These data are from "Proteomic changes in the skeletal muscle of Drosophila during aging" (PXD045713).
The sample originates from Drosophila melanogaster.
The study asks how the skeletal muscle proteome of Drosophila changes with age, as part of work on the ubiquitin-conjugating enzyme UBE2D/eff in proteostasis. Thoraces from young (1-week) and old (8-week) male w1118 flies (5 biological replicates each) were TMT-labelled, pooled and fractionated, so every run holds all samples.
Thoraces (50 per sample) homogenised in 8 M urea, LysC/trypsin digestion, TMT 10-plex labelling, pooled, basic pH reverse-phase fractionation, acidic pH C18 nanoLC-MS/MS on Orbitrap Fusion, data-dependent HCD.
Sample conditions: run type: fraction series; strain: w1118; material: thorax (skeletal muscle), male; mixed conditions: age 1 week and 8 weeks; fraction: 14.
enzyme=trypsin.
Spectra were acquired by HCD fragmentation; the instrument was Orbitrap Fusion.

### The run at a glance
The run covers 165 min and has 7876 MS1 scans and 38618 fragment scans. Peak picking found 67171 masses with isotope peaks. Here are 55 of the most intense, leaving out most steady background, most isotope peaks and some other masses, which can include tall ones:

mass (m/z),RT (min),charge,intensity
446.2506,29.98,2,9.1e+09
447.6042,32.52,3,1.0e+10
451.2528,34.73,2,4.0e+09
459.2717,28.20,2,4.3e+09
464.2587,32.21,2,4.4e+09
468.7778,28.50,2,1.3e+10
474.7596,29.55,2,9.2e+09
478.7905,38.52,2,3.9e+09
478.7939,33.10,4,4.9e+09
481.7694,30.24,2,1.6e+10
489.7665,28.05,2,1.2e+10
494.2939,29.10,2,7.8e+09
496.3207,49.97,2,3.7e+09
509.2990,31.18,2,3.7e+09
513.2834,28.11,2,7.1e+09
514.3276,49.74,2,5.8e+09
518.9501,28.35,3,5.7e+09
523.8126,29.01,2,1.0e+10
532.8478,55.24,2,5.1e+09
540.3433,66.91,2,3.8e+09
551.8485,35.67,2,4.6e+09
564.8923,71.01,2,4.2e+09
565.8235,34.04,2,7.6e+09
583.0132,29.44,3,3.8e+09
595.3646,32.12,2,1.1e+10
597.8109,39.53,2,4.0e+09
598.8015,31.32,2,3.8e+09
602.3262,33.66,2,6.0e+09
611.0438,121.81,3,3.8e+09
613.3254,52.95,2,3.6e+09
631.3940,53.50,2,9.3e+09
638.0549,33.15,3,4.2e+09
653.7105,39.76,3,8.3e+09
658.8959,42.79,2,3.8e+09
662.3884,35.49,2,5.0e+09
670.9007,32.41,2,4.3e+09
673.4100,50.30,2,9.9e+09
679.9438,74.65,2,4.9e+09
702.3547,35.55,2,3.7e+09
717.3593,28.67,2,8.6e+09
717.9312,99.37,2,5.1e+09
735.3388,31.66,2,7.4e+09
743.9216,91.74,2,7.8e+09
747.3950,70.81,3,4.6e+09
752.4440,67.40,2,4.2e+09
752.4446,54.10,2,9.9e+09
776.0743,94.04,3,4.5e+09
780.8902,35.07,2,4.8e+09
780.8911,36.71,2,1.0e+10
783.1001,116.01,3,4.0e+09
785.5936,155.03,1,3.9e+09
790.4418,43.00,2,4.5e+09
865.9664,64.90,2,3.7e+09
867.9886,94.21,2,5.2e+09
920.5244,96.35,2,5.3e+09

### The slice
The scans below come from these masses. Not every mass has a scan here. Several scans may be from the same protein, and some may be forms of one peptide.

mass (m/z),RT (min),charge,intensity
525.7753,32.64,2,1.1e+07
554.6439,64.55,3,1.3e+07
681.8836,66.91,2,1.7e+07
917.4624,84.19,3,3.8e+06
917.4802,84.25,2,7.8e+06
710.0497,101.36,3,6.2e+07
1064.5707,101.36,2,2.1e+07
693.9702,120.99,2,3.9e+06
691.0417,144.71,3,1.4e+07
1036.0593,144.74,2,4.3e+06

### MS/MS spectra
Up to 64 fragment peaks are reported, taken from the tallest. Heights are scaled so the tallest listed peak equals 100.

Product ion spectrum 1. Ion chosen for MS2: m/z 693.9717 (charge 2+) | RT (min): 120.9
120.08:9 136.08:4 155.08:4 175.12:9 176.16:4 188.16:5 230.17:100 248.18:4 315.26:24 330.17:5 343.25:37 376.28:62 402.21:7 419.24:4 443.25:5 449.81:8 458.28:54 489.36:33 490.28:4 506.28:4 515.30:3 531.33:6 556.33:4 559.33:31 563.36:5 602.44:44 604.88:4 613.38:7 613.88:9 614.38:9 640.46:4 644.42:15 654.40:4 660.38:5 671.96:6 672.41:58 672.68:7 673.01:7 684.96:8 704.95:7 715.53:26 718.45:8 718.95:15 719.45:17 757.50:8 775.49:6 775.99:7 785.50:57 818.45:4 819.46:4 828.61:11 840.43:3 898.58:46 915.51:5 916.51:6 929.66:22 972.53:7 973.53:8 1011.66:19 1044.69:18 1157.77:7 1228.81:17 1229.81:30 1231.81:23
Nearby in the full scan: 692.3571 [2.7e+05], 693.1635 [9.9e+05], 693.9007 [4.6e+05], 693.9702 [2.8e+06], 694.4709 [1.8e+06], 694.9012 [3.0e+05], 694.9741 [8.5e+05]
First choice: (tmt)-LDTLILIK(tmt)
Estimated confidence: 99%
Protein: calcium/calmodulin-dependent protein kinase (Dmel\CG17698, A4V2C3)
Peak assignments: cleaved tag at 230.17 | y1 at 376.28 | b4 at 672.41 | b5 at 785.50 | b2 at 458.28 | b6 at 898.58 | y3 at 602.44 | b1 at 343.25 | y2 at 489.36 | b3 at 559.33 | y4 at 715.53 | a1 at 315.26 | y6 at 929.66 | b7 at 1011.66 | y7 at 1044.69 | a4 at 644.42 | y5 at 828.61 | prec-H2O²⁺ at 684.96 | a5 at 757.50 | a3 at 531.33 | internal DTLI at 443.25 | internal DTL at 330.17 | b4-H2O at 654.40

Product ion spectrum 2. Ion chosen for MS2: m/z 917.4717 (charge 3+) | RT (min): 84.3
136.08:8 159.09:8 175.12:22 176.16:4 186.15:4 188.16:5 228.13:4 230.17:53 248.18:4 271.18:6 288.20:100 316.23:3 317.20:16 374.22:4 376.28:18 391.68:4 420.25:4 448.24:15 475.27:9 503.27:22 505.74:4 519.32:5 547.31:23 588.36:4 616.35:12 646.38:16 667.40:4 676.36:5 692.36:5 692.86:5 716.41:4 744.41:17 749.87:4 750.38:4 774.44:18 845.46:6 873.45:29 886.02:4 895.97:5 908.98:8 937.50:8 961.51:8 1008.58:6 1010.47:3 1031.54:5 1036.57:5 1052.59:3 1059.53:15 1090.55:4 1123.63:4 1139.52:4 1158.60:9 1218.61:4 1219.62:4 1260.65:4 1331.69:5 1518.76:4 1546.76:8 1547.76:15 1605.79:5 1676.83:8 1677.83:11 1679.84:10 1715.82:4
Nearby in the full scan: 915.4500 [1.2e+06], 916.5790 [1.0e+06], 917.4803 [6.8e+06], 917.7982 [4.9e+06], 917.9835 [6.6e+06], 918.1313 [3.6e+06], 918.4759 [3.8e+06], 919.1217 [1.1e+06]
First choice: (tmt)-SMVVQYVTDDEMAYEEVRK(tmt)
Estimated confidence: 90%
Protein: Oskyddad, isoform A (osy, Q86P18)
Peak assignments: cleaved tag at 230.17 | b3 at 547.31 | b5 at 774.44 | y1 at 376.28 | b4 at 646.38 | b1 at 317.20 | b2 at 448.24 | b6 at 937.50 | Imm-Y at 136.08 | a7 at 1008.58 | b7 at 1036.57 | a3 at 519.32 | y9²⁺ isotope at 692.86 | y9²⁺ at 692.36 | a2 at 420.25 | y10²⁺ isotope at 750.38 | y7 at 1123.63 | y10²⁺ at 749.87 | y6 at 1052.59 | y3²⁺ at 316.23
Likely also present: (tmt)-SGELQEWVTATDIR (2+), giving y1 at 175.12 | y2 at 288.20 | b2 at 374.22 | b3 at 503.27 | b4 at 616.35 | y6 at 676.36 | b5 at 744.41 | b6 at 873.45 | y8 at 961.51 | b7 at 1059.53 | y9 at 1090.55 | b8 at 1158.60 | y10 at 1218.61 | y11 at 1331.69 | b12 at 1546.76

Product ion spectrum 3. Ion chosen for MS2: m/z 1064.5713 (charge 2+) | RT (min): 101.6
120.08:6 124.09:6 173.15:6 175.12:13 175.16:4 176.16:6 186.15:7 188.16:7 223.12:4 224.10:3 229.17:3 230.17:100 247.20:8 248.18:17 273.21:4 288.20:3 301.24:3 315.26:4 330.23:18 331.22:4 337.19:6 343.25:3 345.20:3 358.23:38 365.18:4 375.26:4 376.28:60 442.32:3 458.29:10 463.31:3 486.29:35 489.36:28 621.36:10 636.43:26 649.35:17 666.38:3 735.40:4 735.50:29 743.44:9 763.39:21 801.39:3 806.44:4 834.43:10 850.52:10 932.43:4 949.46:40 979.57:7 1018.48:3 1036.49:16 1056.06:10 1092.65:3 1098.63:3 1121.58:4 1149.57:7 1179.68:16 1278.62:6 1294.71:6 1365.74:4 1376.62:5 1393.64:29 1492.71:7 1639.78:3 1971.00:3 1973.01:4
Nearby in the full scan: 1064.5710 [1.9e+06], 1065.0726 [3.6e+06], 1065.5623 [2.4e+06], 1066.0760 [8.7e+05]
First choice: (tmt)-QQYNADSLEDVFLK(tmt)
Estimated confidence: 99%
Protein: Oskyddad, isoform A (osy, Q86P18)
Peak assignments: cleaved tag at 230.17 | y1 at 376.28 | b6 at 949.46 | b1 at 358.23 | b2 at 486.29 | y4 at 735.50 | b10 at 1393.64 | y2 at 489.36 | y3 at 636.43 | b4 at 763.39 | a1 at 330.23 | b3 at 649.35 | b7 at 1036.49 | y8 at 1179.68 | b5 at 834.43 | a3 at 621.36 | a2 at 458.29 | y5 at 850.52 | prec-NH3²⁺ at 1056.06 | b11 at 1492.71 | y6 at 979.57 | b8 at 1149.57 | b9 at 1278.62 | Imm-F at 120.08 | y9 at 1294.71 | b10-NH3 at 1376.62 | b6-NH3 at 932.43 | a5 at 806.44 | a4 at 735.40 | y10 at 1365.74 | a8 at 1121.58 | b7-H2O at 1018.48 | b12 at 1639.78 | y7 at 1092.65

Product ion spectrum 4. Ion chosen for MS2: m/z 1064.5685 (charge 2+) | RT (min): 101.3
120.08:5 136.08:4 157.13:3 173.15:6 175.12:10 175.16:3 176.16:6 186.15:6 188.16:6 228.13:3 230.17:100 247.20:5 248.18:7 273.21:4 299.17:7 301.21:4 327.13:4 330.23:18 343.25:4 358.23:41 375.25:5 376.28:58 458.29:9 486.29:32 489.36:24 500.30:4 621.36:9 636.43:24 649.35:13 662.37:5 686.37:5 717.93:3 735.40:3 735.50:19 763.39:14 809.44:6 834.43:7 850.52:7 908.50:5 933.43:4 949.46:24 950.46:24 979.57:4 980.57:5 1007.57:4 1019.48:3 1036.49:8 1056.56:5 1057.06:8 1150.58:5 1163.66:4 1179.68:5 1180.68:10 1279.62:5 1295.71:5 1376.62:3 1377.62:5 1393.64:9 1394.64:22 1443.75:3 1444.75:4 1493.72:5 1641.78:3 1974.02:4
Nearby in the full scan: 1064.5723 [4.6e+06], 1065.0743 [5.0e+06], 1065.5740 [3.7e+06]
The same precursor as scan 3 and at about the same time. Recurring here: that scan's b10, y1, y2, y3, y4, y5, y6 and y8.
First choice: (tmt)-QQYNADSLEDVFLK(tmt)
Estimated confidence: 99%
Protein: Oskyddad, isoform A (osy, Q86P18)
Peak assignments: cleaved tag at 230.17 | y1 at 376.28 | b1 at 358.23 | b2 at 486.29 | b6 isotope at 950.46 | y2 at 489.36 | y3 at 636.43 | b6 at 949.46 | y4 at 735.50 | a1 at 330.23 | b4 at 763.39 | b3 at 649.35 | a2 at 458.29 | a3 at 621.36 | b10 at 1393.64 | b7 at 1036.49 | y5 at 850.52 | b5 at 834.43 | y8 at 1179.68 | b10-NH3 isotope at 1377.62 | Imm-F at 120.08 | y6 isotope at 980.57 | y6 at 979.57 | Imm-Y at 136.08 | a4 at 735.40 | b10-NH3 at 1376.62

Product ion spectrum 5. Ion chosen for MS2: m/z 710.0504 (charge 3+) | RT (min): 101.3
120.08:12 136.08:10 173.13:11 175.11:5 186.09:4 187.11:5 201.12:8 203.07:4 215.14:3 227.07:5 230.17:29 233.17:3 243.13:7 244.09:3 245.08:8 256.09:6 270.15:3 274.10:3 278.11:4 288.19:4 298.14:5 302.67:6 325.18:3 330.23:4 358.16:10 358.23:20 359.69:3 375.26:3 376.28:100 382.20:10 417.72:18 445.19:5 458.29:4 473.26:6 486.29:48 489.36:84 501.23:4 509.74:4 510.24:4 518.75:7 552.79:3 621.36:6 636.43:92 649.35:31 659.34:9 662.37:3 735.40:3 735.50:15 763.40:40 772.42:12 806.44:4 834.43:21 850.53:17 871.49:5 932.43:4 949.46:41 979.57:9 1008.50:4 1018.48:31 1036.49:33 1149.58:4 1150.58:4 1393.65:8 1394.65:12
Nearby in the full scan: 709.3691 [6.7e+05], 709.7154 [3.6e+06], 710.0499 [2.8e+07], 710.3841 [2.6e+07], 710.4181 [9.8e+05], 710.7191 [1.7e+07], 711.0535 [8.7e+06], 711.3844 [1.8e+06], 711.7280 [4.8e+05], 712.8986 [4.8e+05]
Same neutral mass as scan 3, in a different charge state and at about the same time. Shared peaks include that scan's b8, b10, y1, y2, y3, y4, y5 and y6.
First choice: (tmt)-QQYNADSLEDVFLK(tmt)
Estimated confidence: 99%
Protein: Oskyddad, isoform A (osy, Q86P18)
Peak assignments: y1 at 376.28 | y3 at 636.43 | y2 at 489.36 | b2 at 486.29 | b6 at 949.46 | b4 at 763.40 | b7 at 1036.49 | b7-H2O at 1018.48 | b3 at 649.35 | cleaved tag at 230.17 | b5 at 834.43 | b1 at 358.23 | y5 at 850.53 | y4 at 735.50 | Imm-F at 120.08 | b10 isotope at 1394.65 | internal SL-CO at 173.13 | internal LED at 358.16 | Imm-Y at 136.08 | y6 at 979.57 | b10 at 1393.65 | internal SL at 201.12 | internal ED at 245.08 | internal LE at 243.13 | a3 at 621.36 | internal ADS-H2O at 256.09 | internal DSLE at 445.19 | internal ED-H2O at 227.07 | internal YN at 278.11 | a1 at 330.23 | internal DS at 203.07 | a5 at 806.44 | b8 isotope at 1150.58 | a2 at 458.29 | b6-NH3 at 932.43 | b8 at 1149.58 | a7 at 1008.50 | internal NA at 186.09 | a4 at 735.40 | internal LE-CO at 215.14 | internal ADS at 274.10

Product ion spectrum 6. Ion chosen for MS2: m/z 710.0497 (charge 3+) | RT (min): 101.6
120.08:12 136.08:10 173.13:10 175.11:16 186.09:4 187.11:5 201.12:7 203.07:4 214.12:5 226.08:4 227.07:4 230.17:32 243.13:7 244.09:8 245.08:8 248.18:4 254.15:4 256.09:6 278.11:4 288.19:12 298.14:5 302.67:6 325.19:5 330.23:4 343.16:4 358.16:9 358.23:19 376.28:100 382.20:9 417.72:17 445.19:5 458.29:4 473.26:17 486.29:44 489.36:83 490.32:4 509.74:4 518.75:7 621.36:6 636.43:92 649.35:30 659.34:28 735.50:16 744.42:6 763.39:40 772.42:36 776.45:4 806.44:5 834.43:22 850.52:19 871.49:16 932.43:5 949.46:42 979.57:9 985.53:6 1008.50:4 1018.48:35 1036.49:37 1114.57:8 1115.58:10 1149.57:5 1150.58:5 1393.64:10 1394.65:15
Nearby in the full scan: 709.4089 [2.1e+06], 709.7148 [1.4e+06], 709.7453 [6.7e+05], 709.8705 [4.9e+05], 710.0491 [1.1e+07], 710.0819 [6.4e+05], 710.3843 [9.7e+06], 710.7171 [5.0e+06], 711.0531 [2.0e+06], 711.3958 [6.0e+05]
Same neutral mass as scan 3, at another charge and at about the same time. The peaks in common include that scan's b8, b10, y1, y2, y3, y4, y5 and y6.
First choice: (tmt)-QQYNADSLEDVFLK(tmt)
Estimated confidence: 99%
Protein: Oskyddad, isoform A (osy, Q86P18)
Peak assignments: y1 at 376.28 | y3 at 636.43 | y2 at 489.36 | b2 at 486.29 | b6 at 949.46 | b4 at 763.39 | b7 at 1036.49 | b7-H2O at 1018.48 | cleaved tag at 230.17 | b3 at 649.35 | b5 at 834.43 | b1 at 358.23 | y5 at 850.52 | y4 at 735.50 | b10 isotope at 1394.65 | Imm-F at 120.08 | b10 at 1393.64 | internal SL-CO at 173.13 | Imm-Y at 136.08 | internal LED at 358.16 | y6 at 979.57 | internal ED at 245.08 | internal SL at 201.12 | internal LE at 243.13 | a3 at 621.36 | b8 isotope at 1150.58 | internal DSLE at 445.19 | b8 at 1149.57 | a5 at 806.44 | b6-NH3 at 932.43 | internal DS at 203.07 | internal ED-H2O at 227.07 | a1 at 330.23 | a7 at 1008.50 | internal NA at 186.09 | internal YN at 278.11 | a2 at 458.29

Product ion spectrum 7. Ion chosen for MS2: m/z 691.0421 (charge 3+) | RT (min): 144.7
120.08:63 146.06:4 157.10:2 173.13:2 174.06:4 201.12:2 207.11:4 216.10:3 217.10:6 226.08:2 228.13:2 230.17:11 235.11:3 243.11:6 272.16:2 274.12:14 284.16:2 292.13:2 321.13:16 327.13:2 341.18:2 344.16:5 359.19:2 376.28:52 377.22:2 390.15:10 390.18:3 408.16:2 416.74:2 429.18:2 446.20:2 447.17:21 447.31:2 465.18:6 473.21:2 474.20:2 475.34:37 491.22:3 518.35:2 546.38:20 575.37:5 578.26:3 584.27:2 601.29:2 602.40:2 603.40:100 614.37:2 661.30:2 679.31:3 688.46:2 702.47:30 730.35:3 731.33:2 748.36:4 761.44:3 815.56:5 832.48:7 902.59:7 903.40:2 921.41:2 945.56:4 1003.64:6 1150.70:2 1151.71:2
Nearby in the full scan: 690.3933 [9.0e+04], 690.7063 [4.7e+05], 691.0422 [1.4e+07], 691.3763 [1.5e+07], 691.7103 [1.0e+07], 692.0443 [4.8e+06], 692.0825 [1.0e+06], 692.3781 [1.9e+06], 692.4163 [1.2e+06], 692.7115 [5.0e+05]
First choice: (ac)-MFSGLTNQFTSLVGAVK(tmt)
Estimated confidence: 99%
Protein: Synapse-associated protein of 47 kDa (Sap47, Q960T2)
Peak assignments: y4 at 603.40 | Imm-F at 120.08 | y1 at 376.28 | y2 at 475.34 | y5 at 702.47 | b4-H2O at 447.17 | y3 at 546.38 | b2 at 321.13 | internal FSG-H2O at 274.12 | cleaved tag at 230.17 | b3-H2O at 390.15 | y7 at 902.59 | y14²⁺ at 832.48 | b4 at 465.18 | internal FS-H2O at 217.10 | internal NQ at 243.11 | y8 at 1003.64 | y6 at 815.56 | internal TNQ at 344.16 | b1 at 174.06 | a1 at 146.06 | internal FS-CO at 207.11 | internal FS at 235.11 | b5 at 578.26 | internal TNQF at 491.22 | internal NQF at 390.18 | internal TN at 216.10 | b6 at 679.31 | internal VG at 157.10 | y9 isotope at 1151.71 | b3 at 408.16 | y9 at 1150.70 | b8 at 921.41 | internal VGA at 228.13 | b6-H2O at 661.30 | b8-H2O at 903.40 | internal SGLT at 359.19 | internal SL-CO at 173.13 | internal FSG at 292.13 | internal SL at 201.12 | internal GLT at 272.16

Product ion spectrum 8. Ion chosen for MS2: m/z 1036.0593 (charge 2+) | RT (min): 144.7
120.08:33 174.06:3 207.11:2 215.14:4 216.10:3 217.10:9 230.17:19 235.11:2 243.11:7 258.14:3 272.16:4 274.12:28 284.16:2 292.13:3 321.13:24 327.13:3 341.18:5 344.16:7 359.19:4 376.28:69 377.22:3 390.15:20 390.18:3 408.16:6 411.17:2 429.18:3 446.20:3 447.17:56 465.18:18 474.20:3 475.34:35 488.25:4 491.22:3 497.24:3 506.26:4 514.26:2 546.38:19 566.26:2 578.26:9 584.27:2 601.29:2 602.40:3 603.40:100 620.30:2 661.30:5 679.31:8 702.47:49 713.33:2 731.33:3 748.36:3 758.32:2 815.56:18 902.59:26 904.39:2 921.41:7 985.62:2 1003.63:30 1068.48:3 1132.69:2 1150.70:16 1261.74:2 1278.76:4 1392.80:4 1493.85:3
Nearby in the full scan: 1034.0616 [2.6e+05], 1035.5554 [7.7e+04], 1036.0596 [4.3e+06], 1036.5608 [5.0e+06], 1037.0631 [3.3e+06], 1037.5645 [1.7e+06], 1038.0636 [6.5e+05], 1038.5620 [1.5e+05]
The same neutral mass as scan 7, at another charge and at about the same time. Shared peaks include scan 7's y2, y3, y4, y5, y6, y7, y8 and y9.
First choice: (ac)-MFSGLTNQFTSLVGAVK(tmt)
Estimated confidence: 99%
Protein: Synapse-associated protein of 47 kDa (Sap47, Q960T2)
Peak assignments: y4 at 603.40 | y1 at 376.28 | b4-H2O at 447.17 | y5 at 702.47 | y2 at 475.34 | Imm-F at 120.08 | y8 at 1003.63 | internal FSG-H2O at 274.12 | y7 at 902.59 | b2 at 321.13 | b3-H2O at 390.15 | cleaved tag at 230.17 | y3 at 546.38 | b4 at 465.18 | y6 at 815.56 | y9 at 1150.70 | internal FS-H2O at 217.10 | b5 at 578.26 | b6 at 679.31 | b8 at 921.41 | internal NQ at 243.11 | internal TNQ at 344.16 | b3 at 408.16 | b6-H2O at 661.30 | internal SGLT at 359.19 | internal GLT at 272.16 | y10 at 1278.76 | internal LT at 215.14 | y11 at 1392.80 | internal FSG at 292.13 | internal TNQF at 491.22 | internal NQF at 390.18 | y12 at 1493.85 | b9 at 1068.48 | internal TN at 216.10 | b1 at 174.06 | internal SGL at 258.14 | internal FS-CO at 207.11 | internal FS at 235.11 | y10-NH3 at 1261.74 | y9-H2O at 1132.69 | y8-H2O at 985.62 | b8-NH3 at 904.39

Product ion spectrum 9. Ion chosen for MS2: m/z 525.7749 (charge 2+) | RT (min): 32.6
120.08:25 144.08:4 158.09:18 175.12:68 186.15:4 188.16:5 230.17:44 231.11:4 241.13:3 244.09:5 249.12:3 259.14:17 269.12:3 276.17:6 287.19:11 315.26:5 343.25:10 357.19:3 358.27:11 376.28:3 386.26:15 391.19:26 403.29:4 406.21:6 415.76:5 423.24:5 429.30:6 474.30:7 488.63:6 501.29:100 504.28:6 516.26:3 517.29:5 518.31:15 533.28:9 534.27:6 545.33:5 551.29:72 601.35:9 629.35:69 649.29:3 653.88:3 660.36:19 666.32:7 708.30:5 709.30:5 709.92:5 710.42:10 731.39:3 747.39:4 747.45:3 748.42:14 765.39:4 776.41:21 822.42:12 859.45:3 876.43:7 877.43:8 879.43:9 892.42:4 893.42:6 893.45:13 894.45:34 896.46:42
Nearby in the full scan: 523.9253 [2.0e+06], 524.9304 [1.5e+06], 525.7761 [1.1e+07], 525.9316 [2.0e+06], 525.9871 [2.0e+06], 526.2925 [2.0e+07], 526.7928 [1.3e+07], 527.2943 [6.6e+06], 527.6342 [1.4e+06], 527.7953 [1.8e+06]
First choice: (tmt)-LMADSER
Estimated confidence: 99%
Protein: Protein PALS1 (sdt, E2QD98)
Peak assignments: y1 at 175.12 | cleaved tag at 230.17 | y3 at 391.19 | b4 at 660.36 | y1-NH3 at 158.09 | b1 at 343.25 | b6 isotope at 877.43 | b6 at 876.43 | b2 at 474.30 | a1 at 315.26 | b3 at 545.33 | y6 at 708.30 | b5 at 747.39

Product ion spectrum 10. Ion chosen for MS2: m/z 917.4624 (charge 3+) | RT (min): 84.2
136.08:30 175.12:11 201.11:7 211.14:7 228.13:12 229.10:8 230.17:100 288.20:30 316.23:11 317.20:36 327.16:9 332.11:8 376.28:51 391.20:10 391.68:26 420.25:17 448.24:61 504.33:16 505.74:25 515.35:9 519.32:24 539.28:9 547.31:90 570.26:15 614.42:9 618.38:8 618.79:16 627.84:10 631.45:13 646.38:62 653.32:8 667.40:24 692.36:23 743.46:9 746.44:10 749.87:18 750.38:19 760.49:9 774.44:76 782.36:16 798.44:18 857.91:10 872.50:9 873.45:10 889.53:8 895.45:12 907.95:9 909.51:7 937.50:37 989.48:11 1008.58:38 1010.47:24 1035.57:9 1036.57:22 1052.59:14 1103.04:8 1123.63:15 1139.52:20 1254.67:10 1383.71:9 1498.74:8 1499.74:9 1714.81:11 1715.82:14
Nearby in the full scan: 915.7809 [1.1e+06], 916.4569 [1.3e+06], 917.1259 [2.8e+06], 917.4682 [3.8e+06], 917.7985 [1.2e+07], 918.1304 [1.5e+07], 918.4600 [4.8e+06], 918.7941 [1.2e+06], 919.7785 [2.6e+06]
The same precursor as scan 2 and at about the same time. Recurring here: that scan's b6, b7, y1, y3²⁺, y6, y7, y9²⁺ and y10²⁺.
First choice: (tmt)-SMVVQYVTDDEMAYEEVRK(tmt)
Estimated confidence: 99%
Protein: Oskyddad, isoform A (osy, Q86P18)
Peak assignments: cleaved tag at 230.17 | b3 at 547.31 | b5 at 774.44 | b4 at 646.38 | b2 at 448.24 | y1 at 376.28 | a7 at 1008.58 | b6 at 937.50 | b1 at 317.20 | Imm-Y at 136.08 | a3 at 519.32 | y9²⁺ at 692.36 | b7 at 1036.57 | y10²⁺ isotope at 750.38 | y10²⁺ at 749.87 | a2 at 420.25 | y7 at 1123.63 | y6 at 1052.59 | y12 isotope at 1715.82 | y3 at 631.45 | internal VQ at 228.13 | y12 at 1714.81 | y3²⁺ at 316.23 | y12²⁺ at 857.91 | y8²⁺ at 627.84 | a5 at 746.44 | internal VQY at 391.20 | y8 at 1254.67 | y5-NH3 at 872.50 | y9 at 1383.71 | y4 at 760.49 | y4-NH3 at 743.46 | y6-NH3 at 1035.57 | y3-NH3 at 614.42 | y10 isotope at 1499.74 | y2-NH3 at 515.35 | y5 at 889.53 | y10 at 1498.74 | internal TDD at 332.11 | a4 at 618.38 | a6 at 909.51

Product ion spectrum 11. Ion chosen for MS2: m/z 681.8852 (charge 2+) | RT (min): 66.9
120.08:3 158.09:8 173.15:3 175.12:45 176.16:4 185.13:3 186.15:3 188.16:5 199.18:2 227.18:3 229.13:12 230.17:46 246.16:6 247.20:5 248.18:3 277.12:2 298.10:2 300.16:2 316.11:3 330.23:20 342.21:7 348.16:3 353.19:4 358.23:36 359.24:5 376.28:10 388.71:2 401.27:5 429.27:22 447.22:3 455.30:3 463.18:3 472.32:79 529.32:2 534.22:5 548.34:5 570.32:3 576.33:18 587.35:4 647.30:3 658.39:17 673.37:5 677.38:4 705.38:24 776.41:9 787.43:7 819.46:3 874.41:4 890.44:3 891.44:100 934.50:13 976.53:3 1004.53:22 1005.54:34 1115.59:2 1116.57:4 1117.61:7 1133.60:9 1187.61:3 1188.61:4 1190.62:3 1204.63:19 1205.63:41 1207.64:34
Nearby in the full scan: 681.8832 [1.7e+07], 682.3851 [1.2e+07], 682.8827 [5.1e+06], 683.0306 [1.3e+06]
First choice: (tmt)-QAFEADILAR
Estimated confidence: 99%
Protein: Protein PALS1 (sdt, E2QD98)
Peak assignments: b6 at 891.44 | y4 at 472.32 | cleaved tag at 230.17 | y1 at 175.12 | b1 at 358.23 | y9 at 1005.54 | b4 at 705.38 | b2 at 429.27 | b7 at 1004.53 | a1 at 330.23 | b3 at 576.33 | y6 at 658.39 | y8 at 934.50 | y2-NH3 at 229.13 | b5 at 776.41 | y1-NH3 at 158.09 | y3-NH3 at 342.21 | y7 at 787.43 | b8 at 1117.61 | y2 at 246.16 | prec-NH3²⁺ at 673.37 | a2 at 401.27 | y3 at 359.24 | a3 at 548.34 | y5 at 587.35 | a4 at 677.38 | b6-NH3 at 874.41 | internal EAD at 316.11 | Imm-F at 120.08 | internal AFE at 348.16 | a7 at 976.53 | internal FEAD at 463.18 | y5-NH3 at 570.32 | y4-NH3 at 455.30 | internal IL at 227.18 | internal LA at 185.13 | internal ADI at 300.16 | internal IL-CO at 199.18 | internal FE at 277.12 | internal EAD-H2O at 298.10

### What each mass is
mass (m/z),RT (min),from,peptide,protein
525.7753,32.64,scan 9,(tmt)-LMADSER,sdt
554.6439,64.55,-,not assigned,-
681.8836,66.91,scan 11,(tmt)-QAFEADILAR,sdt
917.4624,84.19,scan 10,(tmt)-SMVVQYVTDDEMAYEEVRK(tmt),osy
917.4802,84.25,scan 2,(tmt)-SMVVQYVTDDEMAYEEVRK(tmt),osy
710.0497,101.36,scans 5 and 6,(tmt)-QQYNADSLEDVFLK(tmt),osy
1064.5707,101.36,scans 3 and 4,(tmt)-QQYNADSLEDVFLK(tmt),osy
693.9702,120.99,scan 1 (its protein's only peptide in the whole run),(tmt)-LDTLILIK(tmt),calcium/calmodulin-dependent protein kinase (A4V2C3) (rests on one peptide)
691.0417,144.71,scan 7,(ac)-MFSGLTNQFTSLVGAVK(tmt),Sap47
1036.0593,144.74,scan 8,(ac)-MFSGLTNQFTSLVGAVK(tmt),Sap47

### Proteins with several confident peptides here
- Scans 2, 3, 4, 5, 6 and 10: 2 peptides of Oskyddad, isoform A (osy, Q86P18). These scans cover residues 271-284 and 464-482 of its 777 residues.
- Scans 9 and 11: 2 peptides of Protein PALS1 (sdt, E2QD98). These scans cover residues 1839-1845 and 1873-1882 of its 2020 residues.